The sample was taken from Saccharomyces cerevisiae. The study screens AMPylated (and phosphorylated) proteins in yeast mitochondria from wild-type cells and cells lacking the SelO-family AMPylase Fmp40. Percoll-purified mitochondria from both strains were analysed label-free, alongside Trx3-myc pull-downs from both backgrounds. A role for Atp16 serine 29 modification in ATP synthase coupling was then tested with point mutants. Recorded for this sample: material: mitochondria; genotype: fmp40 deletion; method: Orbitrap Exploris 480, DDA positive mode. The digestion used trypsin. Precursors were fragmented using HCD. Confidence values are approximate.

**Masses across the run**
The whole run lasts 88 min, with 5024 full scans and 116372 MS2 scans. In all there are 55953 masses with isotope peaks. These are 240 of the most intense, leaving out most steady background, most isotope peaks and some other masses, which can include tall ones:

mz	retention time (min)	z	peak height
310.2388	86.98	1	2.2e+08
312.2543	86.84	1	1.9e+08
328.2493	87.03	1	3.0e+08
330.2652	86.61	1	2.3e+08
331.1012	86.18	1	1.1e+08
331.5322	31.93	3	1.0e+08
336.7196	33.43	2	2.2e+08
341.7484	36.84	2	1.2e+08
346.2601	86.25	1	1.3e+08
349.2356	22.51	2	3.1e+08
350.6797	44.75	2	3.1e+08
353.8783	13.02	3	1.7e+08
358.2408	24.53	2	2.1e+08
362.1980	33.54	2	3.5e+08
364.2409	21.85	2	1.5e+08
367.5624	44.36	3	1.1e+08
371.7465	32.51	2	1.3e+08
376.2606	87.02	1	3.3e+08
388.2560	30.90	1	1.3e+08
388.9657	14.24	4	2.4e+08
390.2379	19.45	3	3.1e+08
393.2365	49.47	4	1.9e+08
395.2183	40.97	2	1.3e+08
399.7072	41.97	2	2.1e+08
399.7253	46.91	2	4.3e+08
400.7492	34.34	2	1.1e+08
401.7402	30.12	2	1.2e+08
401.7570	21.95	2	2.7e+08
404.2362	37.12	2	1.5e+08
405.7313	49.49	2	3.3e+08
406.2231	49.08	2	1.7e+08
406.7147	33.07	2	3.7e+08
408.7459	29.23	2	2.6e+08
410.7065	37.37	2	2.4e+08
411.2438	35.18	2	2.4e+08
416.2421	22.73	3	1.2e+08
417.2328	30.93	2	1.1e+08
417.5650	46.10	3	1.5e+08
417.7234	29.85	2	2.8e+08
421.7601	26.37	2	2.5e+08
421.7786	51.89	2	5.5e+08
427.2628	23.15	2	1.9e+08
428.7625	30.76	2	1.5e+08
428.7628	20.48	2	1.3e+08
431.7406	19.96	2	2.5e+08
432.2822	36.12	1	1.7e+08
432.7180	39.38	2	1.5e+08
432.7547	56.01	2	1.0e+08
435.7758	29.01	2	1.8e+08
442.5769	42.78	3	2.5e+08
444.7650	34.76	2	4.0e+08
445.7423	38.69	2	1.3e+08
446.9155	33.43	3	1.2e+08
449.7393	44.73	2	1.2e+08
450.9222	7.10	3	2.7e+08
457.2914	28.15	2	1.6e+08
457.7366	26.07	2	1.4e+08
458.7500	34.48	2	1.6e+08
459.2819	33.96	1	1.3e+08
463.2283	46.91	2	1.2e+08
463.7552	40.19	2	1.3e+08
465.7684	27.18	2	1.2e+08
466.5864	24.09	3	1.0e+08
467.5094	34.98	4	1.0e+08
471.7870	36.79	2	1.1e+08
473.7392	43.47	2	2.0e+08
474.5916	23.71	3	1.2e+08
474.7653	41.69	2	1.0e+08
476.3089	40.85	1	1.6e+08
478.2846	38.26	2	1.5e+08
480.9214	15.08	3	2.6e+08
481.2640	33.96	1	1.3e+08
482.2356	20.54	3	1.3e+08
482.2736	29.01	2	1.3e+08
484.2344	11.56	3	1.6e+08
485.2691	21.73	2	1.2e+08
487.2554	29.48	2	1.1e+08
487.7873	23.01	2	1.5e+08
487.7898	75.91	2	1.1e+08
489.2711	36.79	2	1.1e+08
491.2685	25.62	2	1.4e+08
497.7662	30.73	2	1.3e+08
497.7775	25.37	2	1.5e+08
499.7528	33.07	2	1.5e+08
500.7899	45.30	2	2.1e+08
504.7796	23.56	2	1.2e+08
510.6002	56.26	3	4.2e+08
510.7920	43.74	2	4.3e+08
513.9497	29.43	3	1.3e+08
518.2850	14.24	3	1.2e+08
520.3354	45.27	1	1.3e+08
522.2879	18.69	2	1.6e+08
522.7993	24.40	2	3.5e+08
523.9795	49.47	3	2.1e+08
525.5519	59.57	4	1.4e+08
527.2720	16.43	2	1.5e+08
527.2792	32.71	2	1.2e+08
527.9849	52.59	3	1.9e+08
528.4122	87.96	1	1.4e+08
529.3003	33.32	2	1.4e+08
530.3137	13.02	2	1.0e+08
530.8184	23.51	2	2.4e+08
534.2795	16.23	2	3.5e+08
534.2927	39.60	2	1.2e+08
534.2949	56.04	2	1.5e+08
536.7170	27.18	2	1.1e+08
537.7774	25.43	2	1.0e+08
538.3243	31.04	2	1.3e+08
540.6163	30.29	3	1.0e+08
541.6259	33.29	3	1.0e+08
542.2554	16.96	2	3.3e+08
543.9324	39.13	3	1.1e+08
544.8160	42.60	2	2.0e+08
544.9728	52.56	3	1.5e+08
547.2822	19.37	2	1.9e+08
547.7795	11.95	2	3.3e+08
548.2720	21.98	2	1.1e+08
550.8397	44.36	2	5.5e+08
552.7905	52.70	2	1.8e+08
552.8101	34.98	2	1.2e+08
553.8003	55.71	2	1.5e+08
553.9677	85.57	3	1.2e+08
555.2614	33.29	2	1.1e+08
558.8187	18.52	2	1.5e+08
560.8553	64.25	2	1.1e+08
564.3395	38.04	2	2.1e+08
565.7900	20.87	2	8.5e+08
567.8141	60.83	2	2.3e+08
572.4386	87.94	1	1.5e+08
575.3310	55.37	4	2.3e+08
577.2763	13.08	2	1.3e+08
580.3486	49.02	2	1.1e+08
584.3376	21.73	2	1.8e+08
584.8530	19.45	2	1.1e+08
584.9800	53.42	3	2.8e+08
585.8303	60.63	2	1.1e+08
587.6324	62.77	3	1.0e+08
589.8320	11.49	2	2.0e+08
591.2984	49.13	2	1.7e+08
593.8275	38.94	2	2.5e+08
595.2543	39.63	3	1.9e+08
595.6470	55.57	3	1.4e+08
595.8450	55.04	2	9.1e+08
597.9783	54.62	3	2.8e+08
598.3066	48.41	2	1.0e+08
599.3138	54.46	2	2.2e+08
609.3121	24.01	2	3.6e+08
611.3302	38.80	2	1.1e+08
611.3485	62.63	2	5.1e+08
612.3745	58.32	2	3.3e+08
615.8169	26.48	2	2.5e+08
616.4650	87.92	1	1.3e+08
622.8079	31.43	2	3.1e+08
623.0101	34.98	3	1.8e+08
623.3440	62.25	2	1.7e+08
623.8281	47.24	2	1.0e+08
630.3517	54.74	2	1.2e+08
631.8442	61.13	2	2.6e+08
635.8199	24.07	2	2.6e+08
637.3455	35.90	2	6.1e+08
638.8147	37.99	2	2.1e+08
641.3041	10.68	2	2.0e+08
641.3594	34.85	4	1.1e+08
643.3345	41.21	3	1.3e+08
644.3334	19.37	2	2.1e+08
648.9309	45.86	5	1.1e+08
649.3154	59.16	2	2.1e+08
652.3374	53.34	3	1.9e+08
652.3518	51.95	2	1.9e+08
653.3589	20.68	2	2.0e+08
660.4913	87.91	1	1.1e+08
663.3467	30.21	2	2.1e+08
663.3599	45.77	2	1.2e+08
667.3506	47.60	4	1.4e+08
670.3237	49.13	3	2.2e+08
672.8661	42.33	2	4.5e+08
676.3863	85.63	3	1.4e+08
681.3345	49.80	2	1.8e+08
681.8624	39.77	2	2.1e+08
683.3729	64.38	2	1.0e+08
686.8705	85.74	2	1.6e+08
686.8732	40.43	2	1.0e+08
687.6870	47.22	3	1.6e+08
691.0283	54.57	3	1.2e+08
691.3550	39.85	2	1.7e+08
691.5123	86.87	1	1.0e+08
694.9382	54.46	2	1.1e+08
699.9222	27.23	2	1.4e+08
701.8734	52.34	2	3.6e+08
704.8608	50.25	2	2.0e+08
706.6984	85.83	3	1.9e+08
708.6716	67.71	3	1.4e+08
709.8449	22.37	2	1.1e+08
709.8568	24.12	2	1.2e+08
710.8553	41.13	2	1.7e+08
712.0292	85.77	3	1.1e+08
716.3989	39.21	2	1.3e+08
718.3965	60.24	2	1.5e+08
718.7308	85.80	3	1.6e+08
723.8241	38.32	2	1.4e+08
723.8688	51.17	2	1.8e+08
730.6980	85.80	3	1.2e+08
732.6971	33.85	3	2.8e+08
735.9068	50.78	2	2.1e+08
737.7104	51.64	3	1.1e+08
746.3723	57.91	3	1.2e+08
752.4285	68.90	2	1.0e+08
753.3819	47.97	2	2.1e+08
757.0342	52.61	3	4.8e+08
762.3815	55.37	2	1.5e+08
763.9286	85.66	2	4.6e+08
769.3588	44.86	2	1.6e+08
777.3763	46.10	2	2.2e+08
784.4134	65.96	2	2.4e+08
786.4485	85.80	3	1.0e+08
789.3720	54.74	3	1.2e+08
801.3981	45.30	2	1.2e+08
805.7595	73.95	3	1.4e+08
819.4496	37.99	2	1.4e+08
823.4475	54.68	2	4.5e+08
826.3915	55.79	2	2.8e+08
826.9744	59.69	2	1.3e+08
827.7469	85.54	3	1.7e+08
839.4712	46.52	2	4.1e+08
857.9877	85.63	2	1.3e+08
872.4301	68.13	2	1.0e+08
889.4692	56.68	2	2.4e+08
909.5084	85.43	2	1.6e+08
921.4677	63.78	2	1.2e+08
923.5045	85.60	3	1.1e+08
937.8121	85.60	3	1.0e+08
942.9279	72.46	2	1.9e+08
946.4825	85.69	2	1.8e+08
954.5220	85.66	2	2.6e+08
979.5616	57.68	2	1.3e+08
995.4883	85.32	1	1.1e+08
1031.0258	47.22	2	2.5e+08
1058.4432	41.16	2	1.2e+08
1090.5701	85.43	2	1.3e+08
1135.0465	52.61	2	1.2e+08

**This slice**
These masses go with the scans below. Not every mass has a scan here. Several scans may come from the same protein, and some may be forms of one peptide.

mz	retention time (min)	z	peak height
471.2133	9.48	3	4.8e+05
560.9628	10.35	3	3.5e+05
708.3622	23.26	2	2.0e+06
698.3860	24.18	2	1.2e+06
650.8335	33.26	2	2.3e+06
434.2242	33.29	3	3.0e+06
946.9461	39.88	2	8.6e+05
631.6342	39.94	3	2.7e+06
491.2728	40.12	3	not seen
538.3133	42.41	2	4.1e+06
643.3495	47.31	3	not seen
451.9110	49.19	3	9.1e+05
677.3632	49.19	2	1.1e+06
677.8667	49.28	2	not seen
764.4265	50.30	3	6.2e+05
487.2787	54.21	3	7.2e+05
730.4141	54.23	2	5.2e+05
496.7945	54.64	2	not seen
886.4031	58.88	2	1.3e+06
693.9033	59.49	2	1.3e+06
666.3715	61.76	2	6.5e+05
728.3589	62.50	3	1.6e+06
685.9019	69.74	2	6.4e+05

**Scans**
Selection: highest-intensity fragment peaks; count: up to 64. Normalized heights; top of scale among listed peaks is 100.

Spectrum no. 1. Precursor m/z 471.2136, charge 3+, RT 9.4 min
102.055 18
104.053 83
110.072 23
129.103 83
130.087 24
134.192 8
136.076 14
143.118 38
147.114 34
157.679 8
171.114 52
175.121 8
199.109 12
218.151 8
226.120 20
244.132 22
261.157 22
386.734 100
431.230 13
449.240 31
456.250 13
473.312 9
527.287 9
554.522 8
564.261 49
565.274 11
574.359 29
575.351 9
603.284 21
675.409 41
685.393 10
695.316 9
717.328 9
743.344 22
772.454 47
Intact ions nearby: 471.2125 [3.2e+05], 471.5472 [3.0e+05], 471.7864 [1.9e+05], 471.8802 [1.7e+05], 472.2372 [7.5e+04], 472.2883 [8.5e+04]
Peak assignments: 147.114 (y1) | 261.157 (y2) | 449.240 (y4) | 564.261 (y5) | 695.316 (y6) | 244.132 (b2) | 603.284 (b5) | 717.328 (b6) | 129.103 (y1-H2O) | 130.087 (y1-NH3) | 431.230 (y4-H2O) | 226.120 (b2-H2O) | 102.055 (immonium E) | 104.053 (immonium M)
Candidate: KDVEMNMDSTNK
Confidence: 99%
Apparently also in the isolation window: VAPTTGVVAK, 2+, precursor 471.79. Ions: 171.114 (b2) | 218.151 (y2) | 473.312 (y5) | 527.287 (b6) | 574.359 (y6) | 675.409 (y7)

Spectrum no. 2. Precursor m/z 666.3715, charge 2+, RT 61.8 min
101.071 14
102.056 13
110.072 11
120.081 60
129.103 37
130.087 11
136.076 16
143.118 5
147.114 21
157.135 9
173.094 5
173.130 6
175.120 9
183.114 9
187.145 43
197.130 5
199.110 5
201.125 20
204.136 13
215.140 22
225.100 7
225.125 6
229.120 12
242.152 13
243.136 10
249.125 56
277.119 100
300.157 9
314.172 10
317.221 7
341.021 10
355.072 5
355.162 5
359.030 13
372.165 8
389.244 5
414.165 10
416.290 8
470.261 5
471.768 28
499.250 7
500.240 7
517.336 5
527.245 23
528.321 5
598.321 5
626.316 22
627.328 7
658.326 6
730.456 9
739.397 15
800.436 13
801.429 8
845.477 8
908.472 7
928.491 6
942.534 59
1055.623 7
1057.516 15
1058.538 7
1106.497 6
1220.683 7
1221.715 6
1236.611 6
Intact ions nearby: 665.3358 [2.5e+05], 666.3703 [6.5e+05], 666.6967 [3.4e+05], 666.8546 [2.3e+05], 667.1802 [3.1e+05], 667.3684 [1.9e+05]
Peak assignments: 147.114 (y1) | 204.136 (y2) | 317.221 (y3) | 416.290 (y4) | 730.456 (y7) | 845.477 (y8) | 942.534 (y9) | 471.768 (y9^2) | 1055.623 (y10) | 528.321 (y10^2) | 277.119 (b2) | 129.103 (y1-H2O) | 130.087 (y1-NH3) | 249.125 (a2) | 215.140 (internal EI-CO) | 225.125 (internal EI-H2O) | 243.136 (internal EI) | 414.165 (internal PDSN) | 626.316 (internal PDSNIV) | 102.056 (immonium E) | 120.081 (immonium F)
Candidate: FEIPDSNIVIGK
Confidence: 90%

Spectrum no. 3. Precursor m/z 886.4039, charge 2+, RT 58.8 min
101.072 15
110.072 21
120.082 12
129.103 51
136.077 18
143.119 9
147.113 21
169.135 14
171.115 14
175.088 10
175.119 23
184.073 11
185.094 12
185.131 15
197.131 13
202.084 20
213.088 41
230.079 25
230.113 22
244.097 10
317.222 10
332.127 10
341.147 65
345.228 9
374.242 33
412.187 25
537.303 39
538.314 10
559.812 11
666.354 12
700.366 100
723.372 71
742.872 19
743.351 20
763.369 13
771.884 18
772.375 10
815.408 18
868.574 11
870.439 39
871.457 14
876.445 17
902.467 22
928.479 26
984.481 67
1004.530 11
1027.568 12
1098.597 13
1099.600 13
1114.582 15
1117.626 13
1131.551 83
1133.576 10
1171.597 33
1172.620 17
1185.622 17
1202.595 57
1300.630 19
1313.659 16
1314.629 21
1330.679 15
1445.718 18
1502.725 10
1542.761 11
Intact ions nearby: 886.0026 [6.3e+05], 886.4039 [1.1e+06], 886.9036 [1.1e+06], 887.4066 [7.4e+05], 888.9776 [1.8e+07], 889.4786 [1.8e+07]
Peak assignments: 147.113 (y1) | 317.222 (y3) | 374.242 (y4) | 537.303 (y5) | 666.354 (y6) | 723.372 (y7) | 870.439 (y8) | 984.481 (y9) | 1131.551 (y10) | 1202.595 (y11) | 230.079 (b2) | 129.103 (y1-H2O) | 202.084 (a2) | 341.147 (internal PDQ) | 412.187 (internal PDQA) | 101.072 (immonium Q) | 120.082 (immonium F) | 136.077 (immonium Y)
Candidate: NDPDQAFNFGEYGGLK
Confidence: 99%

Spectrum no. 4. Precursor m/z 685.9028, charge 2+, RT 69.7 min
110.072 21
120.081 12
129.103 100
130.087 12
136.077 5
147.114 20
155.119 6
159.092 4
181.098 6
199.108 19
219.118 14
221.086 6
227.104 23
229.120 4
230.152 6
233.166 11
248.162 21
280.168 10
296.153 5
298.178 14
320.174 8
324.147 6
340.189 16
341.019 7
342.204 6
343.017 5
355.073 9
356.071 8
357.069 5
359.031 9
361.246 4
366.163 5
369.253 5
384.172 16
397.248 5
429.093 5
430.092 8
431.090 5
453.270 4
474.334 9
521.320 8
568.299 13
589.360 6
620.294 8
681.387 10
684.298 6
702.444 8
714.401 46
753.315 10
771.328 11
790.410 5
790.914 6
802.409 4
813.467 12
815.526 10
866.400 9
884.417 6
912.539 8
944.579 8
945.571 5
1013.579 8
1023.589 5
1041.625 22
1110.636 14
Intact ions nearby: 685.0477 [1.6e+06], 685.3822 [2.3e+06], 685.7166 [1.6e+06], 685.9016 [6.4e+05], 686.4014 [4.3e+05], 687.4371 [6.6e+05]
Peak assignments: 714.401 (y6) | 813.467 (y7) | 912.539 (y8) | 1013.579 (y9) | 1110.636 (y10) | 233.166 (a2) | 120.081 (immonium F)
Candidate: LFPTVVPIMTPR
Confidence: 90%
Apparently also in the isolation window: M[Oxidation]VHWNSIKPEIIDLLTK, 3+, precursor 685.05. Ions: 147.114 (y1) | 248.162 (y2) | 361.246 (y3) | 384.172 (b3) | 589.360 (y5) | 684.298 (b5) | 702.444 (y6) | 771.328 (b6) | 815.526 (y7) | 884.417 (b7) | 1041.625 (y9)

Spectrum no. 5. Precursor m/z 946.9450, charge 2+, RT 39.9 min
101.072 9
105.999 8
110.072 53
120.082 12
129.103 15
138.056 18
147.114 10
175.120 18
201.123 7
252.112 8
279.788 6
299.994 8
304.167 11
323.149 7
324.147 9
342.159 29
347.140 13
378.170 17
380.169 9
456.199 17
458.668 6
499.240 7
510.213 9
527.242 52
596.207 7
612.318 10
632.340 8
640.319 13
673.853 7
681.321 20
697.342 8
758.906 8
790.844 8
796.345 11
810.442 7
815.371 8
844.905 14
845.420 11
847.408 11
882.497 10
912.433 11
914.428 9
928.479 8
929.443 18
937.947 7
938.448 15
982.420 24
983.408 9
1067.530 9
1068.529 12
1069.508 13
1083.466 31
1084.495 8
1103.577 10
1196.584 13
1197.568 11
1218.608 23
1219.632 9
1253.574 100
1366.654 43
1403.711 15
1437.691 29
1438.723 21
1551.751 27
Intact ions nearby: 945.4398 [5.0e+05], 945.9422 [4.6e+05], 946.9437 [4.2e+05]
Peak assignments: 175.120 (y1) | 304.167 (y2) | 681.321 (y5) | 796.345 (y6) | 982.420 (y8) | 1083.466 (y9) | 1253.574 (y11) | 1366.654 (y12) | 1437.691 (y13) | 1551.751 (y14) | 844.905 (y15^2) | 342.159 (b3) | 456.199 (b4) | 527.242 (b5) | 640.319 (b6) | 697.342 (b7) | 810.442 (b8) | 324.147 (b3-H2O) | 510.213 (b5-NH3) | 937.947 (parent-H2O^2) | 938.448 (parent-NH3^2) | 252.112 (internal HN) | 323.149 (internal HNA) | 378.170 (internal TFE) | 380.169 (internal GHNA) | 110.072 (immonium H) | 120.082 (immonium F)
Candidate: FGHNAIGLTGEDTFEER
Confidence: 99%

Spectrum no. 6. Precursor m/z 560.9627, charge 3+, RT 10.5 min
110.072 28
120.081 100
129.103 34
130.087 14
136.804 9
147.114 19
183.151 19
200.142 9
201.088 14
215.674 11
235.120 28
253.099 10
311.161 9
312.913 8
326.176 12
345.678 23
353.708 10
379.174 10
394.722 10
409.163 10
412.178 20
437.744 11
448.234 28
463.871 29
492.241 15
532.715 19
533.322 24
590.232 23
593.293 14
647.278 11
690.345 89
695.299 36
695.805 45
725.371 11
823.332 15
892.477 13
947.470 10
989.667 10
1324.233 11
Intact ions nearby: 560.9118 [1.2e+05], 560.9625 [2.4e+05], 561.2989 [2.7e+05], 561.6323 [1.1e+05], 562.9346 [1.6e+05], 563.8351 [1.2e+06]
Peak assignments: 147.114 (y1) | 492.241 (y5) | 593.293 (y6) | 690.345 (y7) | 345.678 (y7^2) | 311.161 (b6^2) | 892.477 (b9) | 129.103 (y1-H2O) | 130.087 (y1-NH3) | 110.072 (immonium H)
Candidate: HKGNSPLASVPTGSSNK
Confidence: 90%

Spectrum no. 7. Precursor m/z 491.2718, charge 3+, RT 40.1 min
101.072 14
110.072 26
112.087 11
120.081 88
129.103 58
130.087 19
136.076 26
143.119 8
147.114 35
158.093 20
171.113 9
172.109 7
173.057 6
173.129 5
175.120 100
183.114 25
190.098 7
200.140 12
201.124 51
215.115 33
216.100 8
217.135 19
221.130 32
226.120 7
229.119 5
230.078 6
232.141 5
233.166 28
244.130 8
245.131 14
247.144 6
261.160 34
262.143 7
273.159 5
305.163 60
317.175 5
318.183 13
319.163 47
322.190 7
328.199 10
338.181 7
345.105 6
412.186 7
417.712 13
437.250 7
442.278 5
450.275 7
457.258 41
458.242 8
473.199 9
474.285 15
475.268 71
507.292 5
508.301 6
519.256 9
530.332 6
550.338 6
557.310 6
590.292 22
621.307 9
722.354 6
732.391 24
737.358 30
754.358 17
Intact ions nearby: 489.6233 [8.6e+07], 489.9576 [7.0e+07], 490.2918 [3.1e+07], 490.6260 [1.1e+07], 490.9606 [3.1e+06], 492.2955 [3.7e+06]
Peak assignments: 175.120 (y1) | 621.307 (y5) | 722.354 (y6) | 201.124 (b2) | 338.181 (b3) | 437.250 (b4) | 550.338 (b5) | 158.093 (y1-NH3) | 442.278 (y4-CH4SO) | 245.131 (y4-NH3^2) | 557.310 (y5-CH4SO) | 183.114 (b2-H2O) | 173.129 (a2) | 110.072 (immonium H) | 112.087 (immonium R-NH3)
Candidate: SLHVLVTTDLM[Oxidation]AR
Confidence: 99%

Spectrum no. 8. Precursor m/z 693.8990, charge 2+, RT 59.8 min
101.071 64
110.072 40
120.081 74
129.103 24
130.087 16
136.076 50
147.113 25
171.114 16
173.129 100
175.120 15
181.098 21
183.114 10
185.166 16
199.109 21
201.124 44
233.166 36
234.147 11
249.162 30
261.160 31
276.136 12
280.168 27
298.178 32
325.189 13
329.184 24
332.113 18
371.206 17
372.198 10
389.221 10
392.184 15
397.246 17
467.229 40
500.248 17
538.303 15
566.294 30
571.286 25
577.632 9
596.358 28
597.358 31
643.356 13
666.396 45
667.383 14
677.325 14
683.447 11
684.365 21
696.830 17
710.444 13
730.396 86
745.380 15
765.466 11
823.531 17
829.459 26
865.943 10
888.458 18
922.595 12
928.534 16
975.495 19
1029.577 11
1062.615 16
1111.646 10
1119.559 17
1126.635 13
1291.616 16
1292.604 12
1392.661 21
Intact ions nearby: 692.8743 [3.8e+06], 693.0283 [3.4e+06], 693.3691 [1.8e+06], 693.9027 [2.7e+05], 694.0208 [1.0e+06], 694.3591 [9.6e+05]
Relative to scan 4, the neutral mass is about 15.99 Da heavier. Moved by the same mass: that scan's y6 to 730.396, y7 to 829.459, y8 to 928.534, y9 to 1029.577, y10 to 1126.635.
Peak assignments: 175.120 (y1) | 730.396 (y6) | 829.459 (y7) | 928.534 (y8) | 1029.577 (y9) | 1126.635 (y10) | 261.160 (b2) | 666.396 (y6-CH4SO) | 765.466 (y7-CH4SO) | 233.166 (a2) | 280.168 (internal PTV-H2O) | 298.178 (internal PTV) | 397.246 (internal PTVV) | 120.081 (immonium F)
Candidate: LFPTVVPIM[Oxidation]TPR
Confidence: 99%

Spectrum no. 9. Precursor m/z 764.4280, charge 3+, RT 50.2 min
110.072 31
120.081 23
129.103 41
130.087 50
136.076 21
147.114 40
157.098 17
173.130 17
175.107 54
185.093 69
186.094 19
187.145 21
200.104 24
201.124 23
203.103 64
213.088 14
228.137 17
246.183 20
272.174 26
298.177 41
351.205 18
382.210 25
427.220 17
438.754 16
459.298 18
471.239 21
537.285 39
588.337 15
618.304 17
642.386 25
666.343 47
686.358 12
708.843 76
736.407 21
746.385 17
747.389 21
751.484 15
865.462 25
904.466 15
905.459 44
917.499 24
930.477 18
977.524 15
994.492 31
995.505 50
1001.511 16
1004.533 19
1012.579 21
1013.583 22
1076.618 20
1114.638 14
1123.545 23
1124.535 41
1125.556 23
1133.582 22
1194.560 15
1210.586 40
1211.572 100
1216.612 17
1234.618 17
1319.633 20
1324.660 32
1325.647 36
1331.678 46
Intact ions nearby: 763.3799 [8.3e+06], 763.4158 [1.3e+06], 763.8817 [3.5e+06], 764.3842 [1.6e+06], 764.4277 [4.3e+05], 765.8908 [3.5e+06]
Peak assignments: 147.114 (y1) | 642.386 (y6) | 917.499 (y9) | 201.124 (b2) | 298.177 (b3) | 1076.618 (b10) | 129.103 (y1-H2O) | 130.087 (y1-NH3) | 865.462 (b17-NH3^2) | 173.130 (a2)
Candidate: LSPPRPLSEVVAQSTSPPTSLK
Confidence: 85%
Other possibilities: another sequence or form, 15%

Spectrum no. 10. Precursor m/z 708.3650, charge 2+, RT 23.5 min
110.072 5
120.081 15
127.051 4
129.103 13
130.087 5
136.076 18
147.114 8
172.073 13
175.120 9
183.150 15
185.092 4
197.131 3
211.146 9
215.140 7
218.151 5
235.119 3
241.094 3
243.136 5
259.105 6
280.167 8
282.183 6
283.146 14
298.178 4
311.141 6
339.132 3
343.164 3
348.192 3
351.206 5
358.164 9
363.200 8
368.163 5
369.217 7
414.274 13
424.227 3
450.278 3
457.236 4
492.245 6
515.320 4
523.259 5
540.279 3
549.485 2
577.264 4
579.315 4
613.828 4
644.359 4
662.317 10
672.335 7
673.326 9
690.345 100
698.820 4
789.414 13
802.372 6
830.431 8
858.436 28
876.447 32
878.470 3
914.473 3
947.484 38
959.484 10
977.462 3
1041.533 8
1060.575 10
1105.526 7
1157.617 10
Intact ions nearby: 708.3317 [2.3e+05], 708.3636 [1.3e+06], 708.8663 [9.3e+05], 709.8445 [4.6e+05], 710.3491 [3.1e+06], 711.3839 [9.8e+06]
Compared with scan 6, this peptide measures about 265.15 Da lighter. Recurring here: scan 6's y1, y5 and y7.
Peak assignments: 147.114 (y1) | 348.192 (y3) | 492.245 (y5) | 690.345 (y7) | 789.414 (y8) | 876.447 (y9) | 947.484 (y10) | 1060.575 (y11) | 1157.617 (y12) | 579.315 (y12^2) | 172.073 (b2) | 259.105 (b3) | 540.279 (b6) | 129.103 (y1-H2O) | 130.087 (y1-NH3) | 672.335 (y7-H2O) | 858.436 (y9-H2O) | 613.828 (y13-H2O^2) | 241.094 (b3-H2O) | 339.132 (b4-NH3) | 523.259 (b6-NH3) | 183.150 (internal PL-CO) | 185.092 (internal SP) | 197.131 (internal VP) | 211.146 (internal PL) | 280.167 (internal SPL-H2O) | 282.183 (internal PLA) | 298.178 (internal SPL) | 343.164 (internal PTGS) | 369.217 (internal SPLA)
Candidate: GNSPLASVPTGSSNK
Confidence: 99%

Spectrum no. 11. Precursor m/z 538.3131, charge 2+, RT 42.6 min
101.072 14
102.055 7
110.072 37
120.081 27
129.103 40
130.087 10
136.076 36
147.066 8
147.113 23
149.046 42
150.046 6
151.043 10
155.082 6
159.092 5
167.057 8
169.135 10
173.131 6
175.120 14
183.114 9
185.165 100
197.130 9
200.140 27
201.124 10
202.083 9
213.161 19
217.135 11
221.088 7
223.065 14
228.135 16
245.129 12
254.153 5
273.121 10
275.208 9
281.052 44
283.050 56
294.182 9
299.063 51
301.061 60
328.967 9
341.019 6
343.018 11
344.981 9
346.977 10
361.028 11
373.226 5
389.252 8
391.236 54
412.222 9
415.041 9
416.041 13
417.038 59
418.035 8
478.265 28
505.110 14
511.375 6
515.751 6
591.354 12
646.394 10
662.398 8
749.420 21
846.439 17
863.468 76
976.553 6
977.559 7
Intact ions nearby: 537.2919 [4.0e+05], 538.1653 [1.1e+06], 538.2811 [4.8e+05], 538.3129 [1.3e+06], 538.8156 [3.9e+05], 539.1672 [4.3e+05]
Peak assignments: 147.113 (y1) | 294.182 (y2) | 391.236 (y3) | 478.265 (y4) | 591.354 (y5) | 662.398 (y6) | 749.420 (y7) | 863.468 (y8) | 976.553 (y9) | 213.161 (b2) | 129.103 (y1-H2O) | 130.087 (y1-NH3) | 373.226 (y3-H2O) | 846.439 (y8-NH3) | 185.165 (a2) | 273.121 (internal NSA) | 120.081 (immonium F) | 977.559 (y9 iso1)
Candidate: VINSALSPFK
Confidence: 99%

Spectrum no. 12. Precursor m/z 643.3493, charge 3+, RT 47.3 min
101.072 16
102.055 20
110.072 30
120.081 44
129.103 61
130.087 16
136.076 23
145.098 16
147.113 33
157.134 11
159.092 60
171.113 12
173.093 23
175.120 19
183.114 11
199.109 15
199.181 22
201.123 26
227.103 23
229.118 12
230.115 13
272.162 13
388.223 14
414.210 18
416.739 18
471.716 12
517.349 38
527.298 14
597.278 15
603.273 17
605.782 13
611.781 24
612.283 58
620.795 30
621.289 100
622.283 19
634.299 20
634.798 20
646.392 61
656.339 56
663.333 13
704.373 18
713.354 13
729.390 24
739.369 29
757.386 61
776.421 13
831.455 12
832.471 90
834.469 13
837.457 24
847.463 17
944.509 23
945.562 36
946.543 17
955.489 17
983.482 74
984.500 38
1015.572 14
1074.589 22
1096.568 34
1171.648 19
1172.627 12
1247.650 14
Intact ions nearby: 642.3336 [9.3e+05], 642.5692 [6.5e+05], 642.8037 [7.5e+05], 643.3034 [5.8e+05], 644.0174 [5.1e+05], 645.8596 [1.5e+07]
Peak assignments: 147.113 (y1) | 517.349 (y4) | 646.392 (y5) | 832.471 (y6) | 416.739 (y6^2) | 945.562 (y7) | 1074.589 (y8) | 1171.648 (y9) | 414.210 (b3) | 527.298 (b4) | 656.339 (b5) | 757.386 (b6) | 983.482 (b8) | 1096.568 (b9) | 129.103 (y1-H2O) | 130.087 (y1-NH3) | 739.369 (b6-H2O) | 729.390 (a6) | 955.489 (a8) | 101.072 (immonium Q) | 102.055 (immonium E) | 159.092 (immonium W)
Candidate: RQELETPELWETLRK
Confidence: 99%

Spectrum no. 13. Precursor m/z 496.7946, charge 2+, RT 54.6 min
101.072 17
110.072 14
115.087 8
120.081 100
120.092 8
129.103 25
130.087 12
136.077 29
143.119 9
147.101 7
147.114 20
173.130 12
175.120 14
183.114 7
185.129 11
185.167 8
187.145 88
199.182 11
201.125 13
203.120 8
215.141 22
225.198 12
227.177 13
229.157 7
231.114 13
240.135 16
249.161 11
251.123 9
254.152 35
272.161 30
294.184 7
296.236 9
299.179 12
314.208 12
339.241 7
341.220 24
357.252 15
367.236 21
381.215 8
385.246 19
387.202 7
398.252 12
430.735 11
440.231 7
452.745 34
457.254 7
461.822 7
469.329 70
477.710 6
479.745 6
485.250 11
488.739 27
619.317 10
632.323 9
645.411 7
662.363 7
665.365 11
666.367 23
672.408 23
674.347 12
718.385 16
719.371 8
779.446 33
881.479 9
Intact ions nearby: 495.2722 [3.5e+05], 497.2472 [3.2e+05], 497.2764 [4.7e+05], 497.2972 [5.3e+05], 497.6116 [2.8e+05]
Peak assignments: 147.114 (y1) | 294.184 (y2) | 381.215 (y3) | 665.365 (y6) | 215.141 (b2) | 385.246 (b4) | 129.103 (y1-H2O) | 130.087 (y1-NH3) | 367.236 (b4-H2O) | 187.145 (a2) | 357.252 (a4) | 120.081 (immonium F)
Candidate: TLLGLNSFK
Confidence: 99%

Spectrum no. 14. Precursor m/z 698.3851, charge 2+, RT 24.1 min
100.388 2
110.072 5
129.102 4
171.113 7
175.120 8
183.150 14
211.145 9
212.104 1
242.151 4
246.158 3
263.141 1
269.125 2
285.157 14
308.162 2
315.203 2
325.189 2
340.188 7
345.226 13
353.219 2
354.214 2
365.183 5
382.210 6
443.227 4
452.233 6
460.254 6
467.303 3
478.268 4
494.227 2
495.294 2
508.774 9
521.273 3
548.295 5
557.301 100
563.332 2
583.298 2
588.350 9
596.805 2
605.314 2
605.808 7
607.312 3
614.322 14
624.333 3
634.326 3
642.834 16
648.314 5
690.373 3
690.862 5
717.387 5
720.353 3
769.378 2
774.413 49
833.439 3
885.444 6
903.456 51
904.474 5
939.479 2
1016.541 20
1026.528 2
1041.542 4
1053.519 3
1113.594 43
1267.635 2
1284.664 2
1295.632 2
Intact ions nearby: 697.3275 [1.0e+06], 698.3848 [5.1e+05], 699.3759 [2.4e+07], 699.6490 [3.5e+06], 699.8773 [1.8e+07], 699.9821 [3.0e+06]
Peak assignments: 720.353 (y8) | 833.439 (y9) | 904.474 (y10) | 1041.542 (y11) | 521.273 (y11^2) | 242.151 (b2) | 563.332 (b5) | 129.102 (y1-H2O) | 110.072 (immonium H)
Candidate: LQIHAIAAETGSGK
Confidence: 90%

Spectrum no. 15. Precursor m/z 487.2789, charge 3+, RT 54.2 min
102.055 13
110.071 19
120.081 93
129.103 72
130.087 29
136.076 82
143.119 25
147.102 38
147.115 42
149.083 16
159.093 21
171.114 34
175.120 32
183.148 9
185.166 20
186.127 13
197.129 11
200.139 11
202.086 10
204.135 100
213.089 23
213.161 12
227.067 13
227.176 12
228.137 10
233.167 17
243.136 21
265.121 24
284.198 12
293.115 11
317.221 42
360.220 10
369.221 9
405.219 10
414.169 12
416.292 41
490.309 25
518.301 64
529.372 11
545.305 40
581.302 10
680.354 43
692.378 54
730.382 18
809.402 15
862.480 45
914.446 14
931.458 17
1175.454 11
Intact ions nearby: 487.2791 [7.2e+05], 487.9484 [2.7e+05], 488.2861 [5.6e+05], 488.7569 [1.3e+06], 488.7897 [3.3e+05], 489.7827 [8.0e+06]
Against scan 2, this peptide measures about 128.09 Da heavier. The peaks in common include scan 2's y1, y2, y3 and y4.
Peak assignments: 147.115 (y1) | 204.135 (y2) | 317.221 (y3) | 416.292 (y4) | 529.372 (y5) | 405.219 (b3) | 518.301 (b4) | 730.382 (b6) | 931.458 (b8) | 129.103 (y1-H2O) | 130.087 (y1-NH3) | 186.127 (y2-H2O) | 200.139 (y4-NH3^2) | 914.446 (b8-NH3) | 490.309 (a4) | 102.055 (immonium E) | 120.081 (immonium F)
Candidate: KFEIPDSNIVIGK
Confidence: 99%

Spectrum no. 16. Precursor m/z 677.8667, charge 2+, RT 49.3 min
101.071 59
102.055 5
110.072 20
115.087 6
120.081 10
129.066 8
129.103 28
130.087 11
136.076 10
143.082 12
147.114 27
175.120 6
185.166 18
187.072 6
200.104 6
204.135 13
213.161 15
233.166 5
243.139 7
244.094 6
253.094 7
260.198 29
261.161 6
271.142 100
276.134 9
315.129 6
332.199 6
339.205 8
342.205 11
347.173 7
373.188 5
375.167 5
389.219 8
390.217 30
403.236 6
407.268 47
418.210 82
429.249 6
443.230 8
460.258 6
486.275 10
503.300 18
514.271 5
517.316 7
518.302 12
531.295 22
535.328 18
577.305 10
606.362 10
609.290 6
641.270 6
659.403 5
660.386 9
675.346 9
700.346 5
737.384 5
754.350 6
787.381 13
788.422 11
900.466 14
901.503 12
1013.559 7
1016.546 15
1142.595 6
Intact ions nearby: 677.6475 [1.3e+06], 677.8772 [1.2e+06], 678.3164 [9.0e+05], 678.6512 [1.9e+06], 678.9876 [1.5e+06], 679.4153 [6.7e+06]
Peak assignments: 175.120 (y1) | 675.346 (y6) | 788.422 (y7) | 901.503 (y8) | 1016.546 (y9) | 577.305 (y10^2) | 101.071 (immonium Q) | 102.055 (immonium E) | 110.072 (immonium H)
Candidate: SLHDLLEQSVGR as its M+1 isotope
Confidence: 85%
Other possibilities: another sequence or form, 15%

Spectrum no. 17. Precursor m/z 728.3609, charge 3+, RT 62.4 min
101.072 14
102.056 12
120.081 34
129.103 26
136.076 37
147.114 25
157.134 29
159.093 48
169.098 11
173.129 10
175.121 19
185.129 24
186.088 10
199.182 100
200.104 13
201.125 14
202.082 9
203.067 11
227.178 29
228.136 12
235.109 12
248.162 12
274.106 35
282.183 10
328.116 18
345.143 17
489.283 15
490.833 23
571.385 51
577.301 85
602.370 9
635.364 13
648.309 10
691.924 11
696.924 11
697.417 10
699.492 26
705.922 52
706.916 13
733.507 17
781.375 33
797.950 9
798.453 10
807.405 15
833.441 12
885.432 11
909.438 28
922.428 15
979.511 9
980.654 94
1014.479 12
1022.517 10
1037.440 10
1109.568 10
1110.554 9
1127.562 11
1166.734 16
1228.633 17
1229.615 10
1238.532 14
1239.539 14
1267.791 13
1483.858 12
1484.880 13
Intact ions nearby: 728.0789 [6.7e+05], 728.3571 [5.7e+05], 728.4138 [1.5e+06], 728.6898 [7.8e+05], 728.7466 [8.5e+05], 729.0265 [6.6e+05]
Peak assignments: 147.114 (y1) | 577.301 (y5) | 807.405 (y7) | 922.428 (y8) | 1037.440 (y9) | 1238.532 (y11) | 185.129 (b2) | 129.103 (y1-H2O) | 157.134 (a2) | 101.072 (immonium Q) | 102.056 (immonium E) | 120.081 (immonium F) | 136.076 (immonium Y) | 1239.539 (y11 iso1)
Candidate: ALAQTLYAISNDDTEPGFEK
Confidence: 90%

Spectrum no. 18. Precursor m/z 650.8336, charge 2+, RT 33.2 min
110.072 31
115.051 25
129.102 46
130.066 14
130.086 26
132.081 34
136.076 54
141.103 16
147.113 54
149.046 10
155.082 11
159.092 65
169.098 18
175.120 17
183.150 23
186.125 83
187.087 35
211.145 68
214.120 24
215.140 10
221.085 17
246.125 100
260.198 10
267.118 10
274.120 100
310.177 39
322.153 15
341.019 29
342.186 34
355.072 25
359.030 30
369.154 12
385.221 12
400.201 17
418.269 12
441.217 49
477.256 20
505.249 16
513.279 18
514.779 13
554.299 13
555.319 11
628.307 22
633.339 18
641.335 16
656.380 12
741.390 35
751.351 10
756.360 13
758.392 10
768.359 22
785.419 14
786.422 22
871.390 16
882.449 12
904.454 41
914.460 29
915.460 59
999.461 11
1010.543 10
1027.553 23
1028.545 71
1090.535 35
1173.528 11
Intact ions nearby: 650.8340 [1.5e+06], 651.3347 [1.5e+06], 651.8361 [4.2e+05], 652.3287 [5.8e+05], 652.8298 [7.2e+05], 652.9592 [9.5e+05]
Peak assignments: 147.113 (y1) | 260.198 (y2) | 418.269 (y4) | 555.319 (y5) | 656.380 (y6) | 785.419 (y7) | 914.460 (y8) | 1027.553 (y9) | 274.120 (b2) | 129.102 (y1-H2O) | 130.086 (y1-NH3) | 246.125 (a2) | 110.072 (immonium H) | 159.092 (immonium W)
Candidate: SWLEETHSAIK
Confidence: 99%

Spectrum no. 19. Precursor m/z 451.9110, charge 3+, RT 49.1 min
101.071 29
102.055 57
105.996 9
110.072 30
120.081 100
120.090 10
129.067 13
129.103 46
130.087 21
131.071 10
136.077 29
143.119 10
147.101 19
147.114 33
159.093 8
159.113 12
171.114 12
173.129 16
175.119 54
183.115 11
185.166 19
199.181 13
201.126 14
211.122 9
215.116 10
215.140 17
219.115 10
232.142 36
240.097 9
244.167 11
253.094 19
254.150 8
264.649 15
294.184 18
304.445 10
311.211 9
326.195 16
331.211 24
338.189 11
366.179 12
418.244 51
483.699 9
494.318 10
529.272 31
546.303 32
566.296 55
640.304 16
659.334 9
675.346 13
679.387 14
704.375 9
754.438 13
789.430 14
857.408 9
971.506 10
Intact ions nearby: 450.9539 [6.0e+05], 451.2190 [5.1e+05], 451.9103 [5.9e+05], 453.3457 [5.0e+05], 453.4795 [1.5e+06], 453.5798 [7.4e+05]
Peak assignments: 175.119 (y1) | 232.142 (y2) | 331.211 (y3) | 418.244 (y4) | 546.303 (y5) | 675.346 (y6) | 201.126 (b2) | 338.189 (b3) | 566.296 (b5) | 679.387 (b6) | 215.116 (y2-NH3) | 529.272 (y5-NH3) | 264.649 (y5-H2O^2) | 183.115 (b2-H2O) | 173.129 (a2) | 366.179 (internal LHD) | 101.071 (immonium Q) | 102.055 (immonium E) | 110.072 (immonium H)
Candidate: SLHDLLEQSVGR
Confidence: 99%

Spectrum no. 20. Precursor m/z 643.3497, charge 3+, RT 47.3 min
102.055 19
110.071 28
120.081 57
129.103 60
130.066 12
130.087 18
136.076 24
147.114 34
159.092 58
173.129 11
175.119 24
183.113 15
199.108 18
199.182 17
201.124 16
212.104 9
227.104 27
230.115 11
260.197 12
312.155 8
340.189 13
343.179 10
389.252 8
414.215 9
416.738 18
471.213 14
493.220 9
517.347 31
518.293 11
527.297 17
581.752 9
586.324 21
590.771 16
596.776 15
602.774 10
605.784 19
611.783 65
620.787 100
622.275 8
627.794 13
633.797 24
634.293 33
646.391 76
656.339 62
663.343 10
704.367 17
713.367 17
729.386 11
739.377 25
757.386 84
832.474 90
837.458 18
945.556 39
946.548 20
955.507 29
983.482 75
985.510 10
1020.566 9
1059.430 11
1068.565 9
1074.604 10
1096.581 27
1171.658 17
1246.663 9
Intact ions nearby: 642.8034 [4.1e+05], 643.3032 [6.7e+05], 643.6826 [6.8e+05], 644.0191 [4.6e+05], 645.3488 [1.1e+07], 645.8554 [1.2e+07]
Same precursor as scan 12 and at about the same time. Recurring here: that scan's y1, y4, y5, y6, y6^2, y7, y8 and y9.
Peak assignments: 147.114 (y1) | 517.347 (y4) | 646.391 (y5) | 832.474 (y6) | 416.738 (y6^2) | 945.556 (y7) | 1074.604 (y8) | 1171.658 (y9) | 586.324 (y9^2) | 414.215 (b3) | 527.297 (b4) | 656.339 (b5) | 757.386 (b6) | 983.482 (b8) | 1096.581 (b9) | 129.103 (y1-H2O) | 130.087 (y1-NH3) | 739.377 (b6-H2O) | 199.108 (internal TP) | 227.104 (internal PE) | 340.189 (internal PEL) | 102.055 (immonium E) | 159.092 (immonium W)
Candidate: RQELETPELWETLRK
Confidence: 99%

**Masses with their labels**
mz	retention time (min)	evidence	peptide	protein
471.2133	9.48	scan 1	KDVEMNMDSTNK	MRH4
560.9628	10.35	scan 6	HKGNSPLASVPTGSSNK	MRH4
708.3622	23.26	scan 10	GNSPLASVPTGSSNK	MRH4
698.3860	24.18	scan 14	LQIHAIAAETGSGK	MRH4
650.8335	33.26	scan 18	SWLEETHSAIK	MRH4
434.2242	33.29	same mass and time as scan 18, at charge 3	SWLEETHSAIK	MRH4
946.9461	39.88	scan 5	FGHNAIGLTGEDTFEER	MRH4
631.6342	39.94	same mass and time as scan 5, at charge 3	FGHNAIGLTGEDTFEER	MRH4
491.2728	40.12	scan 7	SLHVLVTTDLM[Oxidation]AR	MRH4
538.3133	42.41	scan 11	VINSALSPFK	MRH4
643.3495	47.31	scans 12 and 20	RQELETPELWETLRK	MRH4
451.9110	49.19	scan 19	SLHDLLEQSVGR	PAD1
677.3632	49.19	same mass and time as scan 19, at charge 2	SLHDLLEQSVGR	PAD1
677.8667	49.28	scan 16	SLHDLLEQSVGR as its M+1 isotope	PAD1
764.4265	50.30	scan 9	LSPPRPLSEVVAQSTSPPTSLK	MRH4
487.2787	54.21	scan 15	KFEIPDSNIVIGK	MRH4
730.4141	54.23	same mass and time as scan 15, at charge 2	KFEIPDSNIVIGK	MRH4
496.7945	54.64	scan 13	TLLGLNSFK	MRH4
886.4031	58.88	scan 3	NDPDQAFNFGEYGGLK	MRH4
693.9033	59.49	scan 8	LFPTVVPIM[Oxidation]TPR	MRH4
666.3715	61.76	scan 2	FEIPDSNIVIGK	MRH4
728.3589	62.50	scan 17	ALAQTLYAISNDDTEPGFEK	MRH4
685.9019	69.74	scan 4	LFPTVVPIMTPR	MRH4

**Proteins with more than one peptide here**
- Scans 1, 2, 3, 4, 5, 6, 7, 8, 9, 10, 11, 12, 13, 14, 15, 17, 18 and 20: 16 peptides of ATP-dependent RNA helicase MRH4, mitochondrial (MRH4, P53166). These scans cover residues 34-50, 65-92, 157-170, 184-198, 226-234, 296-306, 332-343, 355-364, 370-389, 412-428, 436-470 and 485-497 of its 561 residues.